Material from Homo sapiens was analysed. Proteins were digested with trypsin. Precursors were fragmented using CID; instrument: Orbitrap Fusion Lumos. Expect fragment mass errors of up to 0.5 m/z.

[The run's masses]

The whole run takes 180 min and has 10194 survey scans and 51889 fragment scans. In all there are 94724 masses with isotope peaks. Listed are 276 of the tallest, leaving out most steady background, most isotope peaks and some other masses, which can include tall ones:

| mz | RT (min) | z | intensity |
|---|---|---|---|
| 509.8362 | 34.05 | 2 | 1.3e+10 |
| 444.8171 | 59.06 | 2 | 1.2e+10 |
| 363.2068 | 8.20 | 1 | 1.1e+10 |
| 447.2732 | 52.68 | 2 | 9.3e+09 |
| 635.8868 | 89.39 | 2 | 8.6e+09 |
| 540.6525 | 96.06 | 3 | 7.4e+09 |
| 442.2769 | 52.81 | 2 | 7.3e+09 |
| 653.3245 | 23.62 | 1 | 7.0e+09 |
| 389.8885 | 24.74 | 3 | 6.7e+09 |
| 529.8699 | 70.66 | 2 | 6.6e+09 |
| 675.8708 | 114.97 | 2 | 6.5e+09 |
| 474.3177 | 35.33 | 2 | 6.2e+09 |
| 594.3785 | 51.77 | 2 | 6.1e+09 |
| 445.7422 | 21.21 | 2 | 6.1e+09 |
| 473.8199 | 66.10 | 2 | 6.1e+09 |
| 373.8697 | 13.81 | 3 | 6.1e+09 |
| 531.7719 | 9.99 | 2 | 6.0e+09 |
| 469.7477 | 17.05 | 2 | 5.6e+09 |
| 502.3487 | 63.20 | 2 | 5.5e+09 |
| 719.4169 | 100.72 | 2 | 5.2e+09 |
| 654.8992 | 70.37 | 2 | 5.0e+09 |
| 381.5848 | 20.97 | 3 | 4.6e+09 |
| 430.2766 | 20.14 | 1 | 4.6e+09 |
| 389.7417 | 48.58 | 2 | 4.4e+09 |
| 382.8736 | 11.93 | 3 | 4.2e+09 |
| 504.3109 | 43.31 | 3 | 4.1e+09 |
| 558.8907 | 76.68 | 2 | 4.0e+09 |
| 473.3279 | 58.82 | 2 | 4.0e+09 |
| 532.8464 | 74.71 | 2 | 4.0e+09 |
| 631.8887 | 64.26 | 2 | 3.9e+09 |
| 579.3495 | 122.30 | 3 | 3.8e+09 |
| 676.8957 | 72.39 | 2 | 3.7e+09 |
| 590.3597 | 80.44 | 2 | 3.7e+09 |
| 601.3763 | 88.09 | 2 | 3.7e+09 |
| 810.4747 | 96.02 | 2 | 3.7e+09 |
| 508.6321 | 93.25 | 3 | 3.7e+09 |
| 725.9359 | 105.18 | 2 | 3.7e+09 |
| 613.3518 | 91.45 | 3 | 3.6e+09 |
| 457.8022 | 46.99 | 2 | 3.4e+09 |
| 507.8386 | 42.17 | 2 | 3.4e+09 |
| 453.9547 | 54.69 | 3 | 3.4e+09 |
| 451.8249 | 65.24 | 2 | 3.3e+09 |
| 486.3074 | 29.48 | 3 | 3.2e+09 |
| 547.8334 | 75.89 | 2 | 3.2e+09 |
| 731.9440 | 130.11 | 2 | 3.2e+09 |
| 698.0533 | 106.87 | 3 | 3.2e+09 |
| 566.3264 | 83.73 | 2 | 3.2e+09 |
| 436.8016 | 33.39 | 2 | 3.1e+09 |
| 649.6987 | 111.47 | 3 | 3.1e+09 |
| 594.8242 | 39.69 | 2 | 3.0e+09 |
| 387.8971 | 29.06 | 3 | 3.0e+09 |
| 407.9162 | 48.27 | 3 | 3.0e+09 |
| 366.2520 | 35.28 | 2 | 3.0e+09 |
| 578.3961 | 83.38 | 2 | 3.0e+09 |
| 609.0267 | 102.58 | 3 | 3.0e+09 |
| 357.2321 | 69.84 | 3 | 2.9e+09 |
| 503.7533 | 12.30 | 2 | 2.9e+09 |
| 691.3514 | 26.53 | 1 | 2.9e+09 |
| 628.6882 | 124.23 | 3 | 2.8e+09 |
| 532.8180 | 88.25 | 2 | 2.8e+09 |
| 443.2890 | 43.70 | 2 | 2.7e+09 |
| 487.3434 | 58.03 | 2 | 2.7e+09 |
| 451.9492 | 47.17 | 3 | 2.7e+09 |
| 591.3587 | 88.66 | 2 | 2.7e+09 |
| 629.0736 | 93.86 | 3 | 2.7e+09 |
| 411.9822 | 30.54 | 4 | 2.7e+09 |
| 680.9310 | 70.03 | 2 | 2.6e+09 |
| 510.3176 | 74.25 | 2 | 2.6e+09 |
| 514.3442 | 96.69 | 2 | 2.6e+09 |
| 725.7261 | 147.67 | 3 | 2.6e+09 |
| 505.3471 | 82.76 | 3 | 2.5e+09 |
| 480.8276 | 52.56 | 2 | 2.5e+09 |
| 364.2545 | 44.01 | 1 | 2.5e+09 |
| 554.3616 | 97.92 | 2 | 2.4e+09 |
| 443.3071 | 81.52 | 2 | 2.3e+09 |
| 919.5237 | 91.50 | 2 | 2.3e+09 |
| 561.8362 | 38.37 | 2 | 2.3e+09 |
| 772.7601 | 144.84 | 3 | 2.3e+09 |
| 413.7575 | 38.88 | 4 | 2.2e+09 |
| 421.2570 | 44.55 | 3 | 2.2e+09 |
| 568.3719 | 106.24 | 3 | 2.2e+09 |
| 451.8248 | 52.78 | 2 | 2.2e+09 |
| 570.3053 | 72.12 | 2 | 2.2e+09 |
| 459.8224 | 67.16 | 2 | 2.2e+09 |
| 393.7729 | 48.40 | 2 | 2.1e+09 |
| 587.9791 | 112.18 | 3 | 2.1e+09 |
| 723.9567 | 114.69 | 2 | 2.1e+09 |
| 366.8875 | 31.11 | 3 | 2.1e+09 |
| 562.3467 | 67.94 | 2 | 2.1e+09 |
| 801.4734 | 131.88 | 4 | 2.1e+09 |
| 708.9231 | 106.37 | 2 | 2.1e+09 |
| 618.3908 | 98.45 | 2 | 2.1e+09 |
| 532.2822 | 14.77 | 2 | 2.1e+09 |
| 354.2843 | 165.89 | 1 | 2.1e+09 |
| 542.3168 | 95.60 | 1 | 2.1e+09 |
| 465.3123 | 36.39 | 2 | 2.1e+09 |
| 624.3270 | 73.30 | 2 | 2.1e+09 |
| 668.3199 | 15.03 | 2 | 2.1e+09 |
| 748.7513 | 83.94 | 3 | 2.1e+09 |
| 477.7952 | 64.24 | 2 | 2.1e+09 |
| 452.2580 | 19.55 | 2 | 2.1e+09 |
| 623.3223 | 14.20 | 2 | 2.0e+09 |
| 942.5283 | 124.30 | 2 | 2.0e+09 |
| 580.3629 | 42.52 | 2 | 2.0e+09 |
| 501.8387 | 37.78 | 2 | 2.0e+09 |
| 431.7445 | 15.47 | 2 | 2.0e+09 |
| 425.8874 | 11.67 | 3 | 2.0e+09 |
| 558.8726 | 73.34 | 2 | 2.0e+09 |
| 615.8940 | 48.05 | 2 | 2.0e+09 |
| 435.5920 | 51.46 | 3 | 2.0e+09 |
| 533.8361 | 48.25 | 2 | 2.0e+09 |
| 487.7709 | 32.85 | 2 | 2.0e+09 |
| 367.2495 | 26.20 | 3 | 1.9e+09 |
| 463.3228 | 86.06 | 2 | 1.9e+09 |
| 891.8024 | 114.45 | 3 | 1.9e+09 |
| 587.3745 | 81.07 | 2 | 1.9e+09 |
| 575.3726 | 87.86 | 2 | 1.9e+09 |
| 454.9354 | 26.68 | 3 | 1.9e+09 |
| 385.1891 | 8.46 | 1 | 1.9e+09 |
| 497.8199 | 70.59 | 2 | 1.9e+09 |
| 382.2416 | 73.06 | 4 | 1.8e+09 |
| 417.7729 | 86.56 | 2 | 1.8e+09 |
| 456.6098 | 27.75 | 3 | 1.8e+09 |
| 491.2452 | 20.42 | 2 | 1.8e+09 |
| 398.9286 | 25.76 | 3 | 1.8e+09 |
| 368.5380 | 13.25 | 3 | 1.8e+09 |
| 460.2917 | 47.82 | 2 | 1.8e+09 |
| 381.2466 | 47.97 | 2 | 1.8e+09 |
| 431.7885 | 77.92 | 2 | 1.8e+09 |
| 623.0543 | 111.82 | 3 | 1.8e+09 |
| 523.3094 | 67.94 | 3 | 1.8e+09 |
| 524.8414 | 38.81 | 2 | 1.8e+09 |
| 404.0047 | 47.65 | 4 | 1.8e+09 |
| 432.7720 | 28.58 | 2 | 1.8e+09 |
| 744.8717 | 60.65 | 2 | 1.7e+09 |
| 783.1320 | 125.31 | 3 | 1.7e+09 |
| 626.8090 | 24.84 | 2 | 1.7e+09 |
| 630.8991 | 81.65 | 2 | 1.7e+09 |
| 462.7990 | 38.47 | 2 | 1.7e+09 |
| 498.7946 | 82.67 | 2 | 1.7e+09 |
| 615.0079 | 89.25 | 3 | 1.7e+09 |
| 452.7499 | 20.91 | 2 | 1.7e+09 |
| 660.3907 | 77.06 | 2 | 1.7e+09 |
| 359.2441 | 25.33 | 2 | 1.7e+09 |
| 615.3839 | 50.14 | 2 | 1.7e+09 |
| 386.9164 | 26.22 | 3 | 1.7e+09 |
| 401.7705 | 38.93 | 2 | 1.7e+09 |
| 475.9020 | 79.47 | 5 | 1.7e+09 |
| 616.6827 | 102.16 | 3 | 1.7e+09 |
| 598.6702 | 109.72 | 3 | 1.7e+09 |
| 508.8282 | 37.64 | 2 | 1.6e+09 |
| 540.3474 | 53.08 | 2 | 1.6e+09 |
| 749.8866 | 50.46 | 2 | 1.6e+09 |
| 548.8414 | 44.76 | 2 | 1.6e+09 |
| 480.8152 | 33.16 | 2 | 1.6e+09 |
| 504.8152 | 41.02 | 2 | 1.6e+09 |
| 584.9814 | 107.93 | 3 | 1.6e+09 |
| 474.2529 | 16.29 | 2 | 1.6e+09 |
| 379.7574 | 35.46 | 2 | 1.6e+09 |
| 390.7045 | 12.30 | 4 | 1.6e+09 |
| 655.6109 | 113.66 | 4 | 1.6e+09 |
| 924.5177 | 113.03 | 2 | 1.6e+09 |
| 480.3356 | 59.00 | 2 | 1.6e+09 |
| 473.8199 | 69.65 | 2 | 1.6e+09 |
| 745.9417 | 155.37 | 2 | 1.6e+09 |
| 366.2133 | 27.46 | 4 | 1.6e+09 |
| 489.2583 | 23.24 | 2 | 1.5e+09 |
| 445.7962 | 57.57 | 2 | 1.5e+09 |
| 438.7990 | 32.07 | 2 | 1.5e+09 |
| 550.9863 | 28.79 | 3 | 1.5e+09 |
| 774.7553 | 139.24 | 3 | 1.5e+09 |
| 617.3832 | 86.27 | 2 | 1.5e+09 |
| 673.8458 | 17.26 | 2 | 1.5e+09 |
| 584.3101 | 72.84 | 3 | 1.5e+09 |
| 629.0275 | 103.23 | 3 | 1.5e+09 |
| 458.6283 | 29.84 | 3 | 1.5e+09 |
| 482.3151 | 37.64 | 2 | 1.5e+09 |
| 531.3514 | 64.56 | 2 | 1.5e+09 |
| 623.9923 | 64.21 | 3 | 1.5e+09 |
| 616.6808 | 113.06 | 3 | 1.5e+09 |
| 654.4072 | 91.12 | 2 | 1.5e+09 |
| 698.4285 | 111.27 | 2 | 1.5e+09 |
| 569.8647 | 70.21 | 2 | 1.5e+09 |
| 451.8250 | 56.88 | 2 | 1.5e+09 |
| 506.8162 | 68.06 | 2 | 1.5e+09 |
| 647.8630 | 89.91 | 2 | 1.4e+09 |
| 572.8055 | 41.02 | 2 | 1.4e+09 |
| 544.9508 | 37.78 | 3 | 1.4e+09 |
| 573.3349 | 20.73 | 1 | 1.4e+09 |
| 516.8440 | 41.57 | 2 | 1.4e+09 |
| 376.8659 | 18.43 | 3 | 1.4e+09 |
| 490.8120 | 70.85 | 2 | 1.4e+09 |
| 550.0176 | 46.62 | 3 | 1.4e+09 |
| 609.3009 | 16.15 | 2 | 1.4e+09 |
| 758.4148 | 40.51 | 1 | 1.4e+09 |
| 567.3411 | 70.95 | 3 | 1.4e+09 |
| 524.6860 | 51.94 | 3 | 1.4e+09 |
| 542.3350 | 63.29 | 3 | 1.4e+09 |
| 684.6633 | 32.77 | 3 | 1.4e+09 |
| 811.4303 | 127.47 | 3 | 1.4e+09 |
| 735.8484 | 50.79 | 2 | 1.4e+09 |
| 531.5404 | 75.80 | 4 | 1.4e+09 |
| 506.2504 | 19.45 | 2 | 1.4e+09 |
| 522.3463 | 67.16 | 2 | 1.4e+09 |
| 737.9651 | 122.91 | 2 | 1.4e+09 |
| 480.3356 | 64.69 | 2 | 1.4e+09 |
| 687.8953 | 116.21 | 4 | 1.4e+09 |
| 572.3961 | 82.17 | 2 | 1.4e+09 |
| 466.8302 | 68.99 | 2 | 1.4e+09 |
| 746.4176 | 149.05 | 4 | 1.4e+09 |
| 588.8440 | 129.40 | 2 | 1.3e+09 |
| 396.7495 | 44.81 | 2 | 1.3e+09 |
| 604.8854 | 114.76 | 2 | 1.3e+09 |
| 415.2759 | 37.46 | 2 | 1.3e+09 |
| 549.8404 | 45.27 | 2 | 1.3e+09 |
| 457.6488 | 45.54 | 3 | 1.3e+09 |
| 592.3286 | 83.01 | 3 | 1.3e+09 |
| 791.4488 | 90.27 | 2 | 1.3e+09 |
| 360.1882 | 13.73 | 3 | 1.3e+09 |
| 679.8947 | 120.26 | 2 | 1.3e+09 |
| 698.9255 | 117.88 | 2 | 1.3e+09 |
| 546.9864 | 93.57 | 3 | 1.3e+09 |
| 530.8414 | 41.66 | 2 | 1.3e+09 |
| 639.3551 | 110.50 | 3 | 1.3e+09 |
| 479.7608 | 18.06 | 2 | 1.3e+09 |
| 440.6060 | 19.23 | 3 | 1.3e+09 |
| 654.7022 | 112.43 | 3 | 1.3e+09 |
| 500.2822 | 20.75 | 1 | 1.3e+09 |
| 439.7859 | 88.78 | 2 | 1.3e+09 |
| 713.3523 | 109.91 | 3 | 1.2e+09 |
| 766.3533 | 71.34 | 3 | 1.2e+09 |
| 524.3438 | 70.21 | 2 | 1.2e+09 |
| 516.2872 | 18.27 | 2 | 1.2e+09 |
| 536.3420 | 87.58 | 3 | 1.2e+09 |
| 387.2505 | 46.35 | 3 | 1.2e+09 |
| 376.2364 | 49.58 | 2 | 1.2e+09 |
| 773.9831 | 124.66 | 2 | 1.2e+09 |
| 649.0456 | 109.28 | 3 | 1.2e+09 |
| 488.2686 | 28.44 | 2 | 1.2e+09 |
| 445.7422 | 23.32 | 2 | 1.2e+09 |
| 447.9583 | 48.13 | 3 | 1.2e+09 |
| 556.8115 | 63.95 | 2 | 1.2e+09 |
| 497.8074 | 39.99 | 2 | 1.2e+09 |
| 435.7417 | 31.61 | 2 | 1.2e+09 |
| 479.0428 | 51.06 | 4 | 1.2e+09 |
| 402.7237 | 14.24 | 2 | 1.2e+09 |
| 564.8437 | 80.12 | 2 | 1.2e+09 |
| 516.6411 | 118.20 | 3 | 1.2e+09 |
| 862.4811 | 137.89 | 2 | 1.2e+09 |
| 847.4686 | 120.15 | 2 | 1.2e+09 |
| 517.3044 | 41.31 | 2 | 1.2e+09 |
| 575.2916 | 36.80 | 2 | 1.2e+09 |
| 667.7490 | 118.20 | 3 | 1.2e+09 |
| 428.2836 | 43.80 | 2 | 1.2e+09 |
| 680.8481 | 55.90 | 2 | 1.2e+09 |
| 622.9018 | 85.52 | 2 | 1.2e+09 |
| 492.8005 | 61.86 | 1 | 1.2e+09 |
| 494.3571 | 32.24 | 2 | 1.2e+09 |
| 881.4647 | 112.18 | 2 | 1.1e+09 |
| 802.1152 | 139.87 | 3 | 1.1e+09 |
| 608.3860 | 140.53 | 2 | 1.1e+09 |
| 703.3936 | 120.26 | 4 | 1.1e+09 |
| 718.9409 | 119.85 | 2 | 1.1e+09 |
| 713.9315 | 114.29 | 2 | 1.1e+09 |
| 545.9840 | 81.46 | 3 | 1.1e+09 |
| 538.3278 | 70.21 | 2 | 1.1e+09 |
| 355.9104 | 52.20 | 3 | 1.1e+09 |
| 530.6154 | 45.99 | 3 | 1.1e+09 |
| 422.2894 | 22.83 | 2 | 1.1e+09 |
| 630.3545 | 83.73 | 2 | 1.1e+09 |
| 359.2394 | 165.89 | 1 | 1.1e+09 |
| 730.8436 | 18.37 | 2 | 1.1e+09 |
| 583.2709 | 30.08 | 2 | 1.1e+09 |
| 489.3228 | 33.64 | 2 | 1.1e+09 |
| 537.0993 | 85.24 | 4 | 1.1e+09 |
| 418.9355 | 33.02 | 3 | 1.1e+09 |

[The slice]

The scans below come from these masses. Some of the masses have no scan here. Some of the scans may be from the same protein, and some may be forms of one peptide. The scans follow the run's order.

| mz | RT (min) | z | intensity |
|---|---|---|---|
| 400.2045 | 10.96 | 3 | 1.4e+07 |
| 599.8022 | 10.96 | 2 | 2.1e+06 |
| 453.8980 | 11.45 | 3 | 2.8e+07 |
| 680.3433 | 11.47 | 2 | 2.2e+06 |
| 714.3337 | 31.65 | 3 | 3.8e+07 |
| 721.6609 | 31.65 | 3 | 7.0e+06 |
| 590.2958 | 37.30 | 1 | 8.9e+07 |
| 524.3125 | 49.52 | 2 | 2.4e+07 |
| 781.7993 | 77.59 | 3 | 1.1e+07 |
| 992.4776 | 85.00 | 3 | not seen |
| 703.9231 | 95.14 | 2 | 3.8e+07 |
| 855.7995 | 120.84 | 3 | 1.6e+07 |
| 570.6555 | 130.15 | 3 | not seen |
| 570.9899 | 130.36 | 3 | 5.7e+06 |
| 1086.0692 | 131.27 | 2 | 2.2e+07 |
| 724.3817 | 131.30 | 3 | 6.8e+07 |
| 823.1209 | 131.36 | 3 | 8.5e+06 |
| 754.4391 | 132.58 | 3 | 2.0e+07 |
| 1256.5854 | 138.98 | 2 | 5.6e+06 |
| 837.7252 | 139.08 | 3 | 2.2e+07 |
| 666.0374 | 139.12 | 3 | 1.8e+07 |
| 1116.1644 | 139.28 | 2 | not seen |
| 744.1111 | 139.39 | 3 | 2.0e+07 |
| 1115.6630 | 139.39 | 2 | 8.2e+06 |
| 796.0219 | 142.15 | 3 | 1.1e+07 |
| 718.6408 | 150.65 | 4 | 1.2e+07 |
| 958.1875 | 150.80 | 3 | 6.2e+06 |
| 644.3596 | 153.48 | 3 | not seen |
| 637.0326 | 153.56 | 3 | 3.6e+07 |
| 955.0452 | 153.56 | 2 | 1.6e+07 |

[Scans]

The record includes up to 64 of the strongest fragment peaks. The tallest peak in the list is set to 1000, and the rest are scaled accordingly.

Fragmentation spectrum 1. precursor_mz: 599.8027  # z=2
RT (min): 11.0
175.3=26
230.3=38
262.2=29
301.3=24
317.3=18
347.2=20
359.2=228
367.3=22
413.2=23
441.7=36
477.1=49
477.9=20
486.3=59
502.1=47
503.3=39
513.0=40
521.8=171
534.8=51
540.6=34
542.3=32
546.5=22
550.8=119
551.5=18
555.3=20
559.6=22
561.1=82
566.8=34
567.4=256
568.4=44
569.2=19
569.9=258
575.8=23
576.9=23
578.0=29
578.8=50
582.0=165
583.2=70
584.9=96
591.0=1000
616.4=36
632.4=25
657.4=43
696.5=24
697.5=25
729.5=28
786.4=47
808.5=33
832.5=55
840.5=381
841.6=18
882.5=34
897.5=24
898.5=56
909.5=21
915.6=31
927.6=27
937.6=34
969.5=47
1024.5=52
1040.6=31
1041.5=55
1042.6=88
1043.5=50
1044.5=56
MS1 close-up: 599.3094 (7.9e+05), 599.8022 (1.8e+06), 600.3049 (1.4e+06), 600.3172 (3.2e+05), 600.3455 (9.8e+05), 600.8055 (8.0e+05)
Ion assignments: y1 +R = 175.3, y3 +SP = 359.2, y6 +AAD = 616.4, y8 +SE = 832.5, b1 +[TMT6plex]-H = 367.3, b6 = 840.5, b7 +S = 927.6, b8 +P = 1024.5, b7-H2O = 909.5, a3 = 555.3, prec-H2O++ = 591.0, b6 iso1 = 841.6
Ranked matches: {"[TMT6plex]-HSEAADSPR": 0.90}
Protein: Transcription termination factor 2 (TTF2, Q9UNY4)

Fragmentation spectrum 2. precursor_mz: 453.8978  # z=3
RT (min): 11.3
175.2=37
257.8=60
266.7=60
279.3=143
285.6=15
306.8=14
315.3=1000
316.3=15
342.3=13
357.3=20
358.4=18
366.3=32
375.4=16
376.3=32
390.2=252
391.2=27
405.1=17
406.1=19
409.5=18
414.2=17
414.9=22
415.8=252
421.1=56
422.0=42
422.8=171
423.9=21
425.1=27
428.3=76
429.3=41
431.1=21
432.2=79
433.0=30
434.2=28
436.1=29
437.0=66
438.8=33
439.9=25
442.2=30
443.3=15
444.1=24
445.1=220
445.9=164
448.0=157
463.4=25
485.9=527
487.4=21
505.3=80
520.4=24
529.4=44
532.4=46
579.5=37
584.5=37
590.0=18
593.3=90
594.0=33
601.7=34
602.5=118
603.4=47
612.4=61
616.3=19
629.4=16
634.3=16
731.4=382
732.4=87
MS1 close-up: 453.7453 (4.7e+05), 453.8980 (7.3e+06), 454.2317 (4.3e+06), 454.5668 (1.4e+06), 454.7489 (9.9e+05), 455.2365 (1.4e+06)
Ion assignments: y1 +R = 175.2, y3 +SQ = 390.2, y4 +D = 505.3, y6 +PE = 731.4, y6++ = 366.3, b3++ +[TMT6plex]-QRD = 315.3, b5++ +PE = 428.3, b6++ +D = 485.9, b7++ +S = 529.4, b8++ +Q = 593.3, b3-NH3 = 612.4, prec-H2O+++ = 448.0, y3 iso1 = 391.2, y6 iso1 = 732.4
Ranked matches: {"[TMT6plex]-QRDPEDSQR": 0.99}
Protein: Lymphocyte antigen 6K (LY6K, Q17RY6)

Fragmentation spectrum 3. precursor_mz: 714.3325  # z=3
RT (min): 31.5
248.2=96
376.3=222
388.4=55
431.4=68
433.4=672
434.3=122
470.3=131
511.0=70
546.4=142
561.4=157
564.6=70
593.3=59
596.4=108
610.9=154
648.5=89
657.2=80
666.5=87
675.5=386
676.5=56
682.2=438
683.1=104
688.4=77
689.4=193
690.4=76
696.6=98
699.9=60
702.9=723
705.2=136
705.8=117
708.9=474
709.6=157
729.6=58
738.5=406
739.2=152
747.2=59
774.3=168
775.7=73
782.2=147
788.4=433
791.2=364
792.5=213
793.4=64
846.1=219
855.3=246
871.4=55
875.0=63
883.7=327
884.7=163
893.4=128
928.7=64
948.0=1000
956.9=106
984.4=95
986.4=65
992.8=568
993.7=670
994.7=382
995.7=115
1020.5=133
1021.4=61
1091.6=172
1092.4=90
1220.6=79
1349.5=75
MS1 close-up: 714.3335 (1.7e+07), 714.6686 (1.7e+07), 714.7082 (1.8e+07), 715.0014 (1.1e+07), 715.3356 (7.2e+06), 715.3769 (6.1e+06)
Ion assignments: y1 +K[TMT6plex] = 376.3, y2 +G = 433.4, y4 +SQ = 648.5, y6 +SG = 792.5, b5 = 689.4, b8 +SDE = 1020.5, b8++ = 511.0, b9 +A = 1091.6, b9++ = 546.4, b10 +E = 1220.6, b10++ = 610.9, b11 +E = 1349.5, b11++ = 675.5, b13++ +SG = 747.2, b15++ +SQ = 855.3, b16++ +G = 883.7, y5-NH3 = 688.4, b11-H2O++ = 666.5, b13-H2O++ = 738.5, b15-H2O++ = 846.1, y14++ or b14++ = 791.2, y2 iso1 = 434.3, b5 iso1 = 690.4, y6 iso1 = 793.4, b8 iso1 = 1021.4, b9 iso1 = 1092.4
Ranked matches: {"[TMT6plex]-ESDGASDEAEESGSQGK[TMT6plex]": 0.99}
Protein: Protein phosphatase 1B (PPM1B, O75688)

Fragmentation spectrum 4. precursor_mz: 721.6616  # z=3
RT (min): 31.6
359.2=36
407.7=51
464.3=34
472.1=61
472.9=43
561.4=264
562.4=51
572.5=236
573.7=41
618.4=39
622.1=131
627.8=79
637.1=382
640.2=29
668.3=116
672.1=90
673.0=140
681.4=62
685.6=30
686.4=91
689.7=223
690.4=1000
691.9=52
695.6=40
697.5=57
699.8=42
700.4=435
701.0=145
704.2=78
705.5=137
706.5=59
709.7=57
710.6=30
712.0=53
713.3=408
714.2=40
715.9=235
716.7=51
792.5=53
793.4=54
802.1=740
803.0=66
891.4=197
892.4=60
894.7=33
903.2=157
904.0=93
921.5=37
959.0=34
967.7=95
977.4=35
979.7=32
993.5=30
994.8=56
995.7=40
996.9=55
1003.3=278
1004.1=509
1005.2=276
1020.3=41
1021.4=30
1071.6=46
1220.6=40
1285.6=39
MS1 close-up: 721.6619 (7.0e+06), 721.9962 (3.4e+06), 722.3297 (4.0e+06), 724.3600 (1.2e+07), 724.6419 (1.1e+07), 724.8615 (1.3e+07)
Ion assignments: none made
Ranked matches: no peptide assigned

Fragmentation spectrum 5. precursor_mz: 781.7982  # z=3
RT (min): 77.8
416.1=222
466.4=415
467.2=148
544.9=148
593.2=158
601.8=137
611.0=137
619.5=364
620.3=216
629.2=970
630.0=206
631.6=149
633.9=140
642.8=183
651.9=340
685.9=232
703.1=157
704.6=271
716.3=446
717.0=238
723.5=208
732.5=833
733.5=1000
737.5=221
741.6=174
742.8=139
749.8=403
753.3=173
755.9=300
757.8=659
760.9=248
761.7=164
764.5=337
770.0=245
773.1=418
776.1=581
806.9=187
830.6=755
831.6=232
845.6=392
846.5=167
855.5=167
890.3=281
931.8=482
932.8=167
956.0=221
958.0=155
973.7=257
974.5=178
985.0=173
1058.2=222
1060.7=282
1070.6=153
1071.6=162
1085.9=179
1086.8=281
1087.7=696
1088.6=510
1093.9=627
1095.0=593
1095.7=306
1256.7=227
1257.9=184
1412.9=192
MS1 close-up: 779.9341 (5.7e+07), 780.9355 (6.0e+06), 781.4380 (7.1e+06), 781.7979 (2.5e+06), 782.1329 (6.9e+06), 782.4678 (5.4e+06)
Ion assignments: y2 +K[TMT6plex]K[TMT6plex] = 733.5, y3 +P = 830.6, y3++ = 416.1, y4 +T = 931.8, y4++ = 466.4, y5 +E = 1060.7, y7 +PV = 1256.7, y7++ = 629.2, y8++ +N = 685.9, y9++ +Q = 749.8, y10++ +I = 806.9, b4 = 619.5, b5 +I = 732.5, b6 +I = 845.6, b7 +Q = 973.7, b8 +N = 1087.7, b9++ +P = 593.2, b10++ +V = 642.8, b11 +E = 1412.9, b12++ +T = 757.8, prec-H2O+++ = 776.1, y3 iso1 = 831.6, b6 iso1 = 846.5, y4 iso1 = 932.8, b7 iso1 = 974.5, b8 iso1 = 1088.6, y7 iso1 = 1257.9
Ranked matches: {"[TMT6plex]-NSSTIIQNPVETPK[TMT6plex]K[TMT6plex]": 0.99}
Protein: Coilin (COIL, P38432)

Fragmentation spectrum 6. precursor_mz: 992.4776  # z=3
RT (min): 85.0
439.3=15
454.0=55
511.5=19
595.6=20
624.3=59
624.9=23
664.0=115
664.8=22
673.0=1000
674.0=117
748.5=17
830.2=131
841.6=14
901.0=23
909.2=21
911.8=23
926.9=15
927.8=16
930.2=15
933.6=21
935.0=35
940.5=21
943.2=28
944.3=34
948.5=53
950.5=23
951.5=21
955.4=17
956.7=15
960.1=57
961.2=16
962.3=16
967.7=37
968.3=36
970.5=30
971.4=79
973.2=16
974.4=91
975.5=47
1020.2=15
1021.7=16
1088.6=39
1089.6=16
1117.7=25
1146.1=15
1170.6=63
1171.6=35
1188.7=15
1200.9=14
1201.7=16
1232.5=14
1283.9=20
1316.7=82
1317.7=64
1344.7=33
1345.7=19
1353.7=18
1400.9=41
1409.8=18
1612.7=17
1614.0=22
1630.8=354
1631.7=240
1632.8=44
Ion assignments: y5++ = 454.0, y9 = 1344.7, y9++ = 673.0, y12++ +AQD = 830.2, y14++ +LD = 944.3, b8 = 1088.6, b10 +LD = 1316.7, b13 +AQD = 1630.8, b21++ = 1400.9, y9-H2O++ = 664.0, y14-H2O++ = 935.0, b8 iso1 = 1089.6, b10 iso1 = 1317.7, y9 iso1 = 1345.7, b13 iso1 = 1631.7
Ranked matches: {"[TMT6plex]-DGQELSNDLDAQDPPEDMK[TMT6plex]QDR at M+1": 0.90}
Protein: Shiftless antiviral inhibitor of ribosomal frameshifting protein (SHFL, Q9NUL5)

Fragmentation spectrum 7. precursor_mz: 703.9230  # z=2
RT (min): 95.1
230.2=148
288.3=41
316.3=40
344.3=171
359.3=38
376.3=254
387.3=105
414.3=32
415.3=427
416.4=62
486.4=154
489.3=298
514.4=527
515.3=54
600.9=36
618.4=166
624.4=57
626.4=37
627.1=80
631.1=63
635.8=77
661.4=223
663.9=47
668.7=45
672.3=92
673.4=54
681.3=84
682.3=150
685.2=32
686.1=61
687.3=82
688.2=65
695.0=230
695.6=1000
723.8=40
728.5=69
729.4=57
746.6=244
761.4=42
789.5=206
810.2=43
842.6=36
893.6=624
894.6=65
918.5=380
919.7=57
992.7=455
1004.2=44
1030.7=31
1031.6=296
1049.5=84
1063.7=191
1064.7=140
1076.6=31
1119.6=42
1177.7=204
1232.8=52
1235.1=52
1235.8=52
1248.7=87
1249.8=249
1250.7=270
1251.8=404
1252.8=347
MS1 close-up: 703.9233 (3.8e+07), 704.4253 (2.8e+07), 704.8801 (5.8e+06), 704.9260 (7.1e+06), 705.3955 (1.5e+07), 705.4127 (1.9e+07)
Ion assignments: y1 +K[TMT6plex] = 376.3, y2 +L = 489.3, y3 +E = 618.4, y4 +Q = 746.6, y5 +F = 893.6, y6 +V = 992.7, y7 +A = 1063.7, b1 +[TMT6plex]-N = 344.3, b2 +A = 415.3, b3 +V = 514.4, b4 +F = 661.4, b5 +Q = 789.5, b6 +E = 918.5, b7 +L = 1031.6, y1-NH3 = 359.3, y4-H2O = 728.5, a1 = 316.3, a2 = 387.3, a3 = 486.4, prec-H2O++ = 695.0, b2 iso1 = 416.4, b3 iso1 = 515.3, y5 iso1 = 894.6, b6 iso1 = 919.7, y7 iso1 = 1064.7
Ranked matches: {"[TMT6plex]-NAVFQELK[TMT6plex]": 0.99}
Protein: Amphoterin-induced protein 2 (AMIGO2, Q86SJ2)

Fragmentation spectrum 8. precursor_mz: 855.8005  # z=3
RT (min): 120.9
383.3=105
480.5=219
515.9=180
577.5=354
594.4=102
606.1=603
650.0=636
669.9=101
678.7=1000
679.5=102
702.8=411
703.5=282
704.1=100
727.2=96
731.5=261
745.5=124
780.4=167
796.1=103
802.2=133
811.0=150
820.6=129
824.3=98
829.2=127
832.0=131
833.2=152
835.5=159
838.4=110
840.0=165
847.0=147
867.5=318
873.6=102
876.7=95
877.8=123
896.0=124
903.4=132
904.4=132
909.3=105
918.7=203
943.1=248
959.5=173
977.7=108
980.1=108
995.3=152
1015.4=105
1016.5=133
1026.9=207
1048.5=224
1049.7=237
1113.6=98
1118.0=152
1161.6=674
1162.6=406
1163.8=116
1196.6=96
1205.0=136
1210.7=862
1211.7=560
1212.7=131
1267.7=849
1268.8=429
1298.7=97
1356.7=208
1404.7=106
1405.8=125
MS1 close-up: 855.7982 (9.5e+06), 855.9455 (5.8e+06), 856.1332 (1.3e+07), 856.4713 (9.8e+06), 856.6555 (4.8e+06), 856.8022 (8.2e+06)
Ion assignments: y6 = 731.5, y8 +TA = 903.4, y10 +PI = 1113.6, y11 +P = 1210.7, y11++ = 606.1, y12 +G = 1267.7, y13 +H = 1404.7, y13++ = 702.8, y19++ = 995.3, y21++ +FV = 1118.0, b3 +[TMT6plex]-TFV = 577.5, b5 +PA = 745.5, b7 +MT = 977.7, b8 +A = 1048.5, b9 +I = 1161.6, b10 +H = 1298.7, b10++ = 650.0, b11++ +G = 678.7, b12++ +P = 727.2, b14++ +PI = 832.0, b21++ = 1196.6, b7-H2O = 959.5, b15-H2O++ = 873.6, y9 or b18++ = 1016.5, b9 iso1 = 1162.6, y11 iso1 = 1211.7, y12 iso1 = 1268.8
Ranked matches: {"[TMT6plex]-TFVPAMTAIHGPPITAPVVC[Carbamidomethyl]TR": 0.99}
Protein: Mediator of RNA polymerase II transcription subunit 15 (MED15, Q96RN5)

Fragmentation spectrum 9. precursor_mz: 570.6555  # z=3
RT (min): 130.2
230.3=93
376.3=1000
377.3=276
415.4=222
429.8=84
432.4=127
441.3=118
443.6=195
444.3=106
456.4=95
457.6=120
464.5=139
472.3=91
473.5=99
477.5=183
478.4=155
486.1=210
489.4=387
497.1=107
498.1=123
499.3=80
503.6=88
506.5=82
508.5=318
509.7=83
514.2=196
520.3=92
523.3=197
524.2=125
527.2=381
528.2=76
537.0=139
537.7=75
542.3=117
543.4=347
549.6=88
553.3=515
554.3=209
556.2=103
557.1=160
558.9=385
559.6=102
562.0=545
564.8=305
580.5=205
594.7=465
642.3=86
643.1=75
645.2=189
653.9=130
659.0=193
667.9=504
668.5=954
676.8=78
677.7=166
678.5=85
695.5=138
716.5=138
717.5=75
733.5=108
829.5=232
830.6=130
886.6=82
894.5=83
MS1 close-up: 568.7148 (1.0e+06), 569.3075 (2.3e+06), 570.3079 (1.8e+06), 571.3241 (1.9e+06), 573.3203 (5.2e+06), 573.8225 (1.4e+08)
Ion assignments: y1 +K[TMT6plex] = 376.3, y2 +F = 523.3, y3 +G = 580.5, y4 +D = 695.5, y6++ +GE = 441.3, y7++ +L = 498.1, b4 = 716.5, b5 +L = 829.5, b5++ = 415.4, b6 +G = 886.6, b7++ +E = 508.5, b9++ +DG = 594.7, b10++ +F = 667.9, prec-H2O+++ = 564.8, y1 iso1 = 377.3, b4 iso1 = 717.5, b5 iso1 = 830.6
Ranked matches: {"[TMT6plex]-MILELGEDGFK[TMT6plex]": 0.99}
Protein: Mitochondrial genome maintenance exonuclease 1 (MGME1, Q9BQP7)

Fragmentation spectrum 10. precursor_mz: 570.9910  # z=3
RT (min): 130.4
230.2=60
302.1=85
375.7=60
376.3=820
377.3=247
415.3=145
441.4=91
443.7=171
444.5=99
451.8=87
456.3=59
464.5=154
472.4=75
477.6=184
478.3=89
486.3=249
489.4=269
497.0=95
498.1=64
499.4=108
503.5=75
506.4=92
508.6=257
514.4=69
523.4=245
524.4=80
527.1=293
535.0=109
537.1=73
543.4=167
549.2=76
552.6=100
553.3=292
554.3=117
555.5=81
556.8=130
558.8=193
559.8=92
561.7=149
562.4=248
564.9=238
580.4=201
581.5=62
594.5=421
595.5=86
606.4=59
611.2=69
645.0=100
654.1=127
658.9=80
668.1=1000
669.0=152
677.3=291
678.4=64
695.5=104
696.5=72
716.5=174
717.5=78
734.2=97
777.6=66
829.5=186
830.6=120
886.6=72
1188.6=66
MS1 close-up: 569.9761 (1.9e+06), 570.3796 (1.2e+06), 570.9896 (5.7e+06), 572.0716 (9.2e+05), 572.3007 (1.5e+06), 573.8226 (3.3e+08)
Ion assignments: y1 +K[TMT6plex] = 376.3, y2 +F = 523.4, y3 +G = 580.4, y4 +D = 695.5, y6++ +GE = 441.4, b4 = 716.5, b5 +L = 829.5, b5++ = 415.3, b6 +G = 886.6, b6++ = 443.7, b7++ +E = 508.6, b9++ +DG = 594.5, b10++ +F = 668.1, y2-NH3 = 506.4, y8-H2O++ = 553.3, b2-H2O = 456.3, b7-H2O++ = 499.4, b8-H2O++ = 556.8, b10-H2O++ = 658.9, y8++ or y3-H2O = 562.4, prec-H2O+++ = 564.9, y1 iso1 = 377.3, y2 iso1 = 524.4, y3 iso1 = 581.5, b4 iso1 = 717.5, b5 iso1 = 830.6
Ranked matches: {"[TMT6plex]-MILELGEDGFK[TMT6plex] at M+1": 0.99}
Protein: Mitochondrial genome maintenance exonuclease 1 (MGME1, Q9BQP7)

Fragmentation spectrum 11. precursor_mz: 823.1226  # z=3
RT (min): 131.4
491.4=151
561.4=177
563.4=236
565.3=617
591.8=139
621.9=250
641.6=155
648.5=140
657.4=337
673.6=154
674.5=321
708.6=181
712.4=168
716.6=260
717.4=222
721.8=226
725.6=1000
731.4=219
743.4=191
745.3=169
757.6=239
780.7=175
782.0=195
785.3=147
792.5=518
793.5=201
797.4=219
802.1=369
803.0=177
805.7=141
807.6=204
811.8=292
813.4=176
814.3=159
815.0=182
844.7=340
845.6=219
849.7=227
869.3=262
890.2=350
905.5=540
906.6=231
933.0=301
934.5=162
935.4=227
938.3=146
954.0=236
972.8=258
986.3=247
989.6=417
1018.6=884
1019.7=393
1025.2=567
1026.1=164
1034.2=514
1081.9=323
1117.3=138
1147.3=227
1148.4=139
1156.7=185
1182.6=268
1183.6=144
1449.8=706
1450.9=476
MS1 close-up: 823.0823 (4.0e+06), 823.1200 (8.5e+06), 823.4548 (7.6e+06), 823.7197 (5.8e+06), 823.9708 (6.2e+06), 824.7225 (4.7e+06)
Ion assignments: y6 = 731.4, y7 +I = 844.7, y8++ +H = 491.4, y10 +NS = 1182.6, y10++ = 591.8, y11++ +V = 641.6, y13 +PA = 1449.8, y13++ = 725.6, y14++ +I = 782.0, y17++ +QAI = 938.3, b5 = 792.5, b6 +I = 905.5, b7 +I = 1018.6, b14++ = 869.3, b15++ +Q = 933.0, b17++ +SD = 1034.2, b19++ +LL = 1147.3, b17-H2O++ = 1025.2, a3 = 565.3, b5 iso1 = 793.5, y7 iso1 = 845.6, b6 iso1 = 906.6, b7 iso1 = 1019.7, y10 iso1 = 1183.6, y13 iso1 = 1450.9
Ranked matches: {"[TMT6plex]-SEFQAIIPAVNSHIQSDLLR": 0.99}
Protein: DNA mismatch repair protein Msh3 (MSH3, P20585)

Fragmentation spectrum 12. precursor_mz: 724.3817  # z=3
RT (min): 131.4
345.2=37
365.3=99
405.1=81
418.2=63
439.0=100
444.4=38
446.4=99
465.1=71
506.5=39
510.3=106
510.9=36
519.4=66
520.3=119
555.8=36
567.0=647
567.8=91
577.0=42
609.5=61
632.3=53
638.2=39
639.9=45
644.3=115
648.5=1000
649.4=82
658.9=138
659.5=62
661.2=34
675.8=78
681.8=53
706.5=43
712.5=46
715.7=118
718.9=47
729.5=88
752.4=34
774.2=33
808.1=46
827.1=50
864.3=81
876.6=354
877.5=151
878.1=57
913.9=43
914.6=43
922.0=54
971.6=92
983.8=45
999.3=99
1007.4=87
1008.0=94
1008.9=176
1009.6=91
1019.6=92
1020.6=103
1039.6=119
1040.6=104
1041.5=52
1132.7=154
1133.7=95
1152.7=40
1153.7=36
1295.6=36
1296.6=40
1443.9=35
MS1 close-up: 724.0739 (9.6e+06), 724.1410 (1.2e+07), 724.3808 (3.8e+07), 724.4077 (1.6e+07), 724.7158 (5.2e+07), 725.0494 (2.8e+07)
Ion assignments: y3 +QDR = 418.2, y4 +T = 519.4, y5 +I = 632.3, y6 +P = 729.5, y7 +F = 876.6, y7++ = 439.0, y8 +Y = 1039.6, y8++ = 520.3, y9 +L = 1152.7, y9++ = 577.0, y11 +YQ = 1443.9, y15++ = 922.0, b6++ = 446.4, b7 +Q = 1019.6, b8 +L = 1132.7, b8++ = 567.0, b9 +Y = 1295.6, b9++ = 648.5, b12++ +FPI = 827.1, b15++ +TQD = 999.3, y6-NH3 = 712.5, b8 iso1 = 1133.7, y9 iso1 = 1153.7
Ranked matches: {"[TMT6plex]-VNGIDYQLYFPITQDR": 0.99}
Protein: Small ribosomal subunit protein uS9m (MRPS9, P82933)

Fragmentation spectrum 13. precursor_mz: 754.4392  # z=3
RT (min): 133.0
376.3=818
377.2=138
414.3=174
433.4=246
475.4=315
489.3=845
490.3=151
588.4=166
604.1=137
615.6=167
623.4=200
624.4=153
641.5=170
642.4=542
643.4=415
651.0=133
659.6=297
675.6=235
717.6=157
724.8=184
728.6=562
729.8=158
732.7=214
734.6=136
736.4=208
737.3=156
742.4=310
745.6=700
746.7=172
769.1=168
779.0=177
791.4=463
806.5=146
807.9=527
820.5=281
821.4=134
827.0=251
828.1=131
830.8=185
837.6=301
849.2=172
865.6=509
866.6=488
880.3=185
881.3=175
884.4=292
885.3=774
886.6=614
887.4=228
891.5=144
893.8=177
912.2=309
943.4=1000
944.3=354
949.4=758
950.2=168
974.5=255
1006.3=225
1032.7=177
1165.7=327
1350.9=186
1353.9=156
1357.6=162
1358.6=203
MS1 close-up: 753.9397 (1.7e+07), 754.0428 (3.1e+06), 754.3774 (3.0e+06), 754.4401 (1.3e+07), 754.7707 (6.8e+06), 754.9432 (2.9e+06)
Ion assignments: none made
Ranked matches: unassigned

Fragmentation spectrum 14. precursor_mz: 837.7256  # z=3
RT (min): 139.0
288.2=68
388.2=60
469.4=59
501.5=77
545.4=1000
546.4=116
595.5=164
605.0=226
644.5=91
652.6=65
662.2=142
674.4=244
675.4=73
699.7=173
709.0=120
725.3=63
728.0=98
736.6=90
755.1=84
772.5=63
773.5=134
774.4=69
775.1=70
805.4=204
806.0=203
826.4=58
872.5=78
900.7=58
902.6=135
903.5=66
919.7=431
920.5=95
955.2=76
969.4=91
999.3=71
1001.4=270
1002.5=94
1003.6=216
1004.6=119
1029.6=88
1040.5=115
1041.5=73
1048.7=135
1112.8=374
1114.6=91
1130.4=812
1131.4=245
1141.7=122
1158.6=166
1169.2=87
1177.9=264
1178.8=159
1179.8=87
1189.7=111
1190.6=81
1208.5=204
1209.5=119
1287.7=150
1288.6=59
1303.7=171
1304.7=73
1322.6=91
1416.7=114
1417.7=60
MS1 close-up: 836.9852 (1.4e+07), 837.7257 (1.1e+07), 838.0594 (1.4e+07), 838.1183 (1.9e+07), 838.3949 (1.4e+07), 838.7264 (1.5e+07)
Ion assignments: y5 = 725.3, y7 +ED = 969.4, y8 +A = 1040.5, y10 +PA = 1208.5, y10++ = 605.0, y11 +N = 1322.6, y11++ = 662.2, y12++ +W = 755.1, b7 = 1003.6, b8 +W = 1189.7, b9 +N = 1303.7, b9++ = 652.6, b11++ +PA = 736.6, b18++ = 1169.2, b7 iso1 = 1004.6, y8 iso1 = 1041.5, b8 iso1 = 1190.6, y10 iso1 = 1209.5, b9 iso1 = 1304.7
Ranked matches: {"[TMT6plex]-VFLMDPAWNPAAEDQC[Carbamidomethyl]FDR": 0.90}
Protein: Helicase-like transcription factor (HLTF, Q14527)

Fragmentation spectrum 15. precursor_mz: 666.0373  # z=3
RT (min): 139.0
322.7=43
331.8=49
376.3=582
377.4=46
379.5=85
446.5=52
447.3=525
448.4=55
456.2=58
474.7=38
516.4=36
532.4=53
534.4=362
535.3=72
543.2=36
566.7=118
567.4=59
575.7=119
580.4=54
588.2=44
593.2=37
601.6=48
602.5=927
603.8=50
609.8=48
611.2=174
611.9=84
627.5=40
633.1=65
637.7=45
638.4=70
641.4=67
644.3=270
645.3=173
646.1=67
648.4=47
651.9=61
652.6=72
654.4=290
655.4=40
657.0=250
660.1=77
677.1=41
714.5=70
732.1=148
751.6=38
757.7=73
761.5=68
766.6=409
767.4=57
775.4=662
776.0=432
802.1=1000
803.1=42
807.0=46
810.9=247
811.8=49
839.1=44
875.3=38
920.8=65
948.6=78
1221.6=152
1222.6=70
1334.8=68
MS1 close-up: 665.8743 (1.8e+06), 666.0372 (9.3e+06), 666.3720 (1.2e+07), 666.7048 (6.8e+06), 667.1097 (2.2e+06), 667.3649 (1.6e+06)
Ion assignments: y1 +K[TMT6plex] = 376.3, y2 +A = 447.3, y3 +S = 534.4, y4++ +Q = 331.8, b4 = 714.5, b6 +SF = 948.6, b7++ +D = 532.4, b8++ +S = 575.7, b9 +A = 1221.6, b9++ = 611.2, b10 +L = 1334.8, b11++ +Q = 732.1, y4-H2O = 644.3, b8-H2O++ = 566.7, b9-H2O++ = 602.5, b12-H2O++ = 766.6, b13-H2O++ = 802.1, b12++ or y5 = 775.4, y1 iso1 = 377.4, y2 iso1 = 448.4, y3 iso1 = 535.3, b9 iso1 = 1222.6
Ranked matches: {"[TMT6plex]-ELLESFDSALQSAK[TMT6plex]": 0.99}
Protein: RanBP2-like and GRIP domain-containing protein 3 (RGPD3, A6NKT7) (or a close relative)

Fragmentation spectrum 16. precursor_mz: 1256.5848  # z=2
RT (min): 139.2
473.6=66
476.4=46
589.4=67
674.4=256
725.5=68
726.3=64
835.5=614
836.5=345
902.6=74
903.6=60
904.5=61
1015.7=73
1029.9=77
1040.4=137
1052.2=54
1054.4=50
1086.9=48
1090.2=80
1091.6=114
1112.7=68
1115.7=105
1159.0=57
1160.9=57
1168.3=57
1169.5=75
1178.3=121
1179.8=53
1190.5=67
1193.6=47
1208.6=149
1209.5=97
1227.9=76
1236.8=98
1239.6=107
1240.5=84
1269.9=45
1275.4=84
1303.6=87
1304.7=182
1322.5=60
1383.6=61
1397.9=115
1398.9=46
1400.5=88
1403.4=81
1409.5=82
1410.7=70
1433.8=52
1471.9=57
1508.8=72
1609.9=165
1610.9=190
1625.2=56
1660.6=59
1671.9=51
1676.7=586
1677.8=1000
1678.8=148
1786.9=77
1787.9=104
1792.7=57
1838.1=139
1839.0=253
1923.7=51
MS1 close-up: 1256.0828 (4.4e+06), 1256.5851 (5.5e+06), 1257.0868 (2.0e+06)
Ion assignments: y5 = 725.5, y8 +AED = 1040.4, y10 +PA = 1208.6, y11 +N = 1322.5, y14 +PAW = 1676.7, b2 +[TMT6plex]-VF = 476.4, b3 +L = 589.4, b5 +MD = 835.5, b9 = 1303.6, b10 +P = 1400.5, b11 +A = 1471.9, b13 +AE = 1671.9, b14 +D = 1786.9, y10-H2O = 1190.5, b10-NH3 = 1383.6, a6 = 904.5, b5 iso1 = 836.5, y10 iso1 = 1209.5, b14 iso1 = 1787.9
Ranked matches: {"[TMT6plex]-VFLMDPAWNPAAEDQC[Carbamidomethyl]FDR at M+1": 0.99}
Protein: Helicase-like transcription factor (HLTF, Q14527)

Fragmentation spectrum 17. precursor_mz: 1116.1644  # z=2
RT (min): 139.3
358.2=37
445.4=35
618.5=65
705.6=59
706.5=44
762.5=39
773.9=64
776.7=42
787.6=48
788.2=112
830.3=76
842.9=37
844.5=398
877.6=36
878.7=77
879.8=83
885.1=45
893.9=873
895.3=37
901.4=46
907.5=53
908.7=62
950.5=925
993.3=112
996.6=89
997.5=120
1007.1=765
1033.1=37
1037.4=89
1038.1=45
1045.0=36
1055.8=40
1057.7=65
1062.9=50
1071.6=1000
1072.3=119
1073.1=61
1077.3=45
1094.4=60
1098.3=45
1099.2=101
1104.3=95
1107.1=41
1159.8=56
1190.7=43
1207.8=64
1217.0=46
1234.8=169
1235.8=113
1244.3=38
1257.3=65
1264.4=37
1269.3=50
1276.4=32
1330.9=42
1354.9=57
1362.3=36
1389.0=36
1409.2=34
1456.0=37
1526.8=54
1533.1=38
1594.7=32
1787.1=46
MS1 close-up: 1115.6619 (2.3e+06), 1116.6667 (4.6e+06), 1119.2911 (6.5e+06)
Ion assignments: y11 = 996.6, b1 +[TMT6plex]-Q = 358.2, b4 +SLF = 705.6, b6 +AT = 877.6, b7 +K[TMT6plex] = 1234.8, b9 +PG = 1389.0, b15++ = 950.5, b16++ +L = 1007.1, b17++ +E = 1071.6, b16-H2O++ = 997.5, y16++ or b14++ = 893.9, b7 iso1 = 1235.8
Ranked matches: {"[TMT6plex]-QSLFATK[TMT6plex]PGGGALVLLEA at M+1": 0.98}
Protein: N-acetylgalactosamine kinase (GALK2, Q01415)

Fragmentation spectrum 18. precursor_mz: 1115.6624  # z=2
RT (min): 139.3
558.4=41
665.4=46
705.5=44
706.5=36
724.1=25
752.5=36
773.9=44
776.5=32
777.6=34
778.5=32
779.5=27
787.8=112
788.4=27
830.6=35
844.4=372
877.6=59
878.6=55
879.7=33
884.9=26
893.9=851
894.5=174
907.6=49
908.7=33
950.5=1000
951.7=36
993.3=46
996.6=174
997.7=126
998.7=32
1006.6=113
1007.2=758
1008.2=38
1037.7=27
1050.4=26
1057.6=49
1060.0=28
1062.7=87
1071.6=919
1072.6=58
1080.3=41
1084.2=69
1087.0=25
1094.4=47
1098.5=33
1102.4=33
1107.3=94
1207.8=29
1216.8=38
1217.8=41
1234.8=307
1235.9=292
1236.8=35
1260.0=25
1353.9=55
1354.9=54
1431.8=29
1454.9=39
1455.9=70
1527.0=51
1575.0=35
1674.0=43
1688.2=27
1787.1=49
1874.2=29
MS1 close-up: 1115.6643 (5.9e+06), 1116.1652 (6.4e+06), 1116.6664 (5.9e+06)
Ion assignments: y11 = 996.6, y12 +K[TMT6plex] = 1353.9, y13 +T = 1454.9, b3 +[TMT6plex]-QSL = 558.4, b4 +F = 705.5, b5 +A = 776.5, b6 +T = 877.6, b7 +K[TMT6plex] = 1234.8, b12++ = 787.8, b13++ +L = 844.4, b15++ +VL = 950.5, b16++ +L = 1006.6, b17++ +E = 1071.6, b7-H2O = 1216.8, b7-NH3 = 1217.8, y16++ or b14++ = 893.9, y11 iso1 = 997.7, b7 iso1 = 1235.9, y12 iso1 = 1354.9
Ranked matches: {"[TMT6plex]-QSLFATK[TMT6plex]PGGGALVLLEA": 0.99}
Protein: N-acetylgalactosamine kinase (GALK2, Q01415)

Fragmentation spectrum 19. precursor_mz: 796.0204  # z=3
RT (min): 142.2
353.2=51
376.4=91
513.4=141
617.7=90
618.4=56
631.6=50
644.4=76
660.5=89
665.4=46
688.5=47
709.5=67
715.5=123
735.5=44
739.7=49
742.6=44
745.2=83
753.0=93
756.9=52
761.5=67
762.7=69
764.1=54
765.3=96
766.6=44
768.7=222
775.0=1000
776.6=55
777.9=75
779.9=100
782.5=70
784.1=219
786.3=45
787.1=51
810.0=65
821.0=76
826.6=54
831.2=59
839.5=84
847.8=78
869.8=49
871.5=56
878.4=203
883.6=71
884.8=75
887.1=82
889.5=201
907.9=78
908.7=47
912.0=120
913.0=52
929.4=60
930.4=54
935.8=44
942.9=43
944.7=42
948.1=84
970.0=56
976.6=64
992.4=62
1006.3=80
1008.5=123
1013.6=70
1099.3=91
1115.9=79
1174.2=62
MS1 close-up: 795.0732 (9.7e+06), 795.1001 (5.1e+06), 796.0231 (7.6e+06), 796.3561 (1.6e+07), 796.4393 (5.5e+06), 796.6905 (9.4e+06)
Ion assignments: y1 +K[TMT6plex] = 376.4, y2 +H = 513.4, y3 +F = 660.5, y4 +T = 761.5, y8++ = 644.4, y11++ +AME = 810.0, y12++ +H = 878.4, b7 = 839.5, b16++ = 1006.3
Ranked matches: {"[Acetyl]-PSQM[Oxidation]EHAMETMM[Oxidation]FTFHK[TMT6plex]": 0.45, "[Acetyl]-PSQM[Oxidation]EHAMETM[Oxidation]MFTFHK[TMT6plex]": 0.35, "[Acetyl]-P[Oxidation]SQMEHAMETMM[Oxidation]FTFHK[TMT6plex]": 0.05, "[Acetyl]-P[Oxidation]SQMEHAMETM[Oxidation]MFTFHK[TMT6plex]": 0.05}
The site of the modification is ambiguous.
Protein: Protein S100-A10 (S100A10, P60903)

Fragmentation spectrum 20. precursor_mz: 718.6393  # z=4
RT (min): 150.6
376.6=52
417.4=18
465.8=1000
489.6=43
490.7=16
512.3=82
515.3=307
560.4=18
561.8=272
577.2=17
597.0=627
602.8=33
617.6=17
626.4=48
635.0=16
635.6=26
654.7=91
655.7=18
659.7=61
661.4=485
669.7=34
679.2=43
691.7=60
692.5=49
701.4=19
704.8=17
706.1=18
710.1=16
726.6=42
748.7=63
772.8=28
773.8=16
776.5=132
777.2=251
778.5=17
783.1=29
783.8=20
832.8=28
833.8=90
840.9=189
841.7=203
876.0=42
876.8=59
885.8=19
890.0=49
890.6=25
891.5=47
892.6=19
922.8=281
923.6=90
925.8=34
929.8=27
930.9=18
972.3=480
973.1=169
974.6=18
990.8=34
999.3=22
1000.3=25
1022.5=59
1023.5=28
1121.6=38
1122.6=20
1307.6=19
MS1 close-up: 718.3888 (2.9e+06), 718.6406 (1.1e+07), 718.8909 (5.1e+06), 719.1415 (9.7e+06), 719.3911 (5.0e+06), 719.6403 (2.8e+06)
Ion assignments: y4 = 929.8, y4++ = 465.8, y5++ +V = 515.3, y9++ = 783.1, y11++ +AD = 876.0, y12++ +V = 925.8, b5 = 891.5, b6 +M = 1022.5, b7 +V = 1121.6, b7++ = 561.8, b9 +AD = 1307.6, b9++ = 654.7, b11++ +ML = 776.5, b13++ +EY = 922.8, b14++ +V = 972.3, b12++ or y10++ = 840.9, b5 iso1 = 892.6, y4 iso1 = 930.9, b6 iso1 = 1023.5, b7 iso1 = 1122.6
Ranked matches: {"[TMT6plex]-EQMC[Carbamidomethyl]LMVADMLEYVPVK[TMT6plex]K[TMT6plex]": 0.99}
Protein: Nuclear pore complex protein Nup160 (NUP160, Q12769)

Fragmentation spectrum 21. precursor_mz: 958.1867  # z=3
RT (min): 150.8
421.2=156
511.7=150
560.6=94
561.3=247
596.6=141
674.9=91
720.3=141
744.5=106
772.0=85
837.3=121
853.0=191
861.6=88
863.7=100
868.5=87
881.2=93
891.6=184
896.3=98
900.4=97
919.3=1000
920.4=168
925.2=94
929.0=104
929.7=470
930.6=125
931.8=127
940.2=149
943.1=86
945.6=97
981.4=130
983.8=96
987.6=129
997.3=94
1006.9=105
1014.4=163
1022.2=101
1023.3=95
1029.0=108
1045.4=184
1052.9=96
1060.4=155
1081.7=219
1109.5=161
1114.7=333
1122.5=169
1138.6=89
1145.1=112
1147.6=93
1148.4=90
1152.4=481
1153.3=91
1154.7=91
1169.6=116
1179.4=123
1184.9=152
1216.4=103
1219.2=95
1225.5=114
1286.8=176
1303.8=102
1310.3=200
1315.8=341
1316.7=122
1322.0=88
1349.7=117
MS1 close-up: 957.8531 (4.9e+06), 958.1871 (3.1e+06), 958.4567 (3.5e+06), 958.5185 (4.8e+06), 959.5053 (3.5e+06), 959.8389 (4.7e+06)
Ion assignments: y4 = 929.7, y4 iso1 = 930.6
Ranked matches: {"[TMT6plex]-EQMC[Carbamidomethyl]LMVADMLEYVPVK[TMT6plex]K[TMT6plex] at M+1": 0.65}
Protein: Nuclear pore complex protein Nup160 (NUP160, Q12769), if the peptide is right

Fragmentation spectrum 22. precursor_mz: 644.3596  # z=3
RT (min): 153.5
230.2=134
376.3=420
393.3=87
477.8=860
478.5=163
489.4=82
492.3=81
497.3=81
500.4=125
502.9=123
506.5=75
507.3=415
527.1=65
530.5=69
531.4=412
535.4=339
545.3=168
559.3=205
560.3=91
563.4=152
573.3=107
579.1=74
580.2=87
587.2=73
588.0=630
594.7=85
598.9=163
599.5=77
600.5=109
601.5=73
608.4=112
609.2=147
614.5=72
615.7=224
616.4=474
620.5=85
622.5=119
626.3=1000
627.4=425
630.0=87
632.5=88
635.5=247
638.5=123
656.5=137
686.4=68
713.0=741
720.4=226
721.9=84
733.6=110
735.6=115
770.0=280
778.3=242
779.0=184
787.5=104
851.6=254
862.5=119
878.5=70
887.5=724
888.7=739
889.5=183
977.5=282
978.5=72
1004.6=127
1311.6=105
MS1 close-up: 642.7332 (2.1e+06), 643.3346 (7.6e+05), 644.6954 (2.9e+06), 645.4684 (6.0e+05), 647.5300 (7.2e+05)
Ion assignments: none made
Ranked matches: no reliable match

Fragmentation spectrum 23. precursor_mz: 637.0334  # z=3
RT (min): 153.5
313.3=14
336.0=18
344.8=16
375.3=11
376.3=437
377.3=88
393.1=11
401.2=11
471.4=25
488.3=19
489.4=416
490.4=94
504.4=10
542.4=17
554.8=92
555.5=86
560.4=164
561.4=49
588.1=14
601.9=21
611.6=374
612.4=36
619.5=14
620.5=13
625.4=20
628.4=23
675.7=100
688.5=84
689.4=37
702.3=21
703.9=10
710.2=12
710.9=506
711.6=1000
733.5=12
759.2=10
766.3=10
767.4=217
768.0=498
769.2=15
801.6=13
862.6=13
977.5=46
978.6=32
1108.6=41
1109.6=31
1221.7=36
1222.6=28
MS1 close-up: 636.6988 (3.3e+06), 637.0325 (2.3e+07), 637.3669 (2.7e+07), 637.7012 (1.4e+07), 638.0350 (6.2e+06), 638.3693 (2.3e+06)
Ion assignments: y1 +K[TMT6plex] = 376.3, y2 +L = 489.4, y3 +A = 560.4, y4 +Q = 688.5, b5 = 733.5, b7 +ED = 977.5, b8 +M = 1108.6, b8++ = 554.8, b9 +L = 1221.7, b9++ = 611.6, b10++ +Q = 675.7, b11++ +A = 710.9, b12++ +L = 767.4, y2-H2O = 471.4, y1 iso1 = 377.3, y2 iso1 = 490.4, y3 iso1 = 561.4, y4 iso1 = 689.4, b7 iso1 = 978.6, b8 iso1 = 1109.6, b9 iso1 = 1222.6
Ranked matches: {"[TMT6plex]-YVGALEDMLQALK[TMT6plex]": 0.99}
Protein: Vesicle transport protein USE1 (USE1, Q9NZ43)

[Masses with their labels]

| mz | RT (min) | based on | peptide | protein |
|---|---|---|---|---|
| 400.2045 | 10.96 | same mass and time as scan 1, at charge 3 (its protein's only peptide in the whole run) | [TMT6plex]-HSEAADSPR | TTF2 (rests on one peptide) |
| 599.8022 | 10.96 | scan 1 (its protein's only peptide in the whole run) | [TMT6plex]-HSEAADSPR | TTF2 (rests on one peptide) |
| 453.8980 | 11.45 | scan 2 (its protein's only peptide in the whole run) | [TMT6plex]-QRDPEDSQR | LY6K (rests on one peptide) |
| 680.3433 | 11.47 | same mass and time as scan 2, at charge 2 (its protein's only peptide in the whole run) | [TMT6plex]-QRDPEDSQR | LY6K (rests on one peptide) |
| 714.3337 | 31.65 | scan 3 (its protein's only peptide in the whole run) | [TMT6plex]-ESDGASDEAEESGSQGK[TMT6plex] | PPM1B (rests on one peptide) |
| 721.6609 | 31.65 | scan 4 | unknown | - |
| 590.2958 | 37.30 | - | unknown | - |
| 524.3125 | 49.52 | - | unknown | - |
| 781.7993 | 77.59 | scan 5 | [TMT6plex]-NSSTIIQNPVETPK[TMT6plex]K[TMT6plex] | COIL |
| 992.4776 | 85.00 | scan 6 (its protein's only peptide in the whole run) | [TMT6plex]-DGQELSNDLDAQDPPEDMK[TMT6plex]QDR at M+1 | SHFL (rests on one peptide) |
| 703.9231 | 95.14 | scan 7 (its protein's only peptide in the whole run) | [TMT6plex]-NAVFQELK[TMT6plex] | AMIGO2 (rests on one peptide) |
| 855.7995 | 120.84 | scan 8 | [TMT6plex]-TFVPAMTAIHGPPITAPVVC[Carbamidomethyl]TR | MED15 |
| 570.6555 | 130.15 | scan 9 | [TMT6plex]-MILELGEDGFK[TMT6plex] | MGME1 |
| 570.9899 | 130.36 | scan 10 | [TMT6plex]-MILELGEDGFK[TMT6plex] at M+1 | MGME1 |
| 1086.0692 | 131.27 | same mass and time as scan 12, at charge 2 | [TMT6plex]-VNGIDYQLYFPITQDR | MRPS9 |
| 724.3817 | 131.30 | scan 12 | [TMT6plex]-VNGIDYQLYFPITQDR | MRPS9 |
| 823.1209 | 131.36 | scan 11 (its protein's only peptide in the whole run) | [TMT6plex]-SEFQAIIPAVNSHIQSDLLR | MSH3 (rests on one peptide) |
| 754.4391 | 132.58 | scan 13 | unknown | - |
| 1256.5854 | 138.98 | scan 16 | [TMT6plex]-VFLMDPAWNPAAEDQC[Carbamidomethyl]FDR at M+1 | HLTF |
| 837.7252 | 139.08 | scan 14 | [TMT6plex]-VFLMDPAWNPAAEDQC[Carbamidomethyl]FDR | HLTF |
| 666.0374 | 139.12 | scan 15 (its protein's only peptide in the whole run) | [TMT6plex]-ELLESFDSALQSAK[TMT6plex] | RGPD3 (or a close relative) (rests on one peptide) |
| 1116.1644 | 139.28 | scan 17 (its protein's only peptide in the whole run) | [TMT6plex]-QSLFATK[TMT6plex]PGGGALVLLEA at M+1 | GALK2 (rests on one peptide) |
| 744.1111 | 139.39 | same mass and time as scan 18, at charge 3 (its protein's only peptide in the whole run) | [TMT6plex]-QSLFATK[TMT6plex]PGGGALVLLEA | GALK2 (rests on one peptide) |
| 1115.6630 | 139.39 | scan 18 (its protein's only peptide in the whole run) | [TMT6plex]-QSLFATK[TMT6plex]PGGGALVLLEA | GALK2 (rests on one peptide) |
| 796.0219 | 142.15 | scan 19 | [Acetyl]-PSQM[Oxidation]EHAMETMM[Oxidation]FTFHK[TMT6plex] (site uncertain) | S100A10 |
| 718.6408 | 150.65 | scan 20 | [TMT6plex]-EQMC[Carbamidomethyl]LMVADMLEYVPVK[TMT6plex]K[TMT6plex] | NUP160 |
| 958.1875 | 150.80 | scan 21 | [TMT6plex]-EQMC[Carbamidomethyl]LMVADMLEYVPVK[TMT6plex]K[TMT6plex] at M+1 (uncertain) | NUP160, if the peptide is right |
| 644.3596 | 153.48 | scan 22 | unknown | - |
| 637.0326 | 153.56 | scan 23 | [TMT6plex]-YVGALEDMLQALK[TMT6plex] | USE1 |
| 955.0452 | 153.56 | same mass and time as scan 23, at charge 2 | [TMT6plex]-YVGALEDMLQALK[TMT6plex] | USE1 |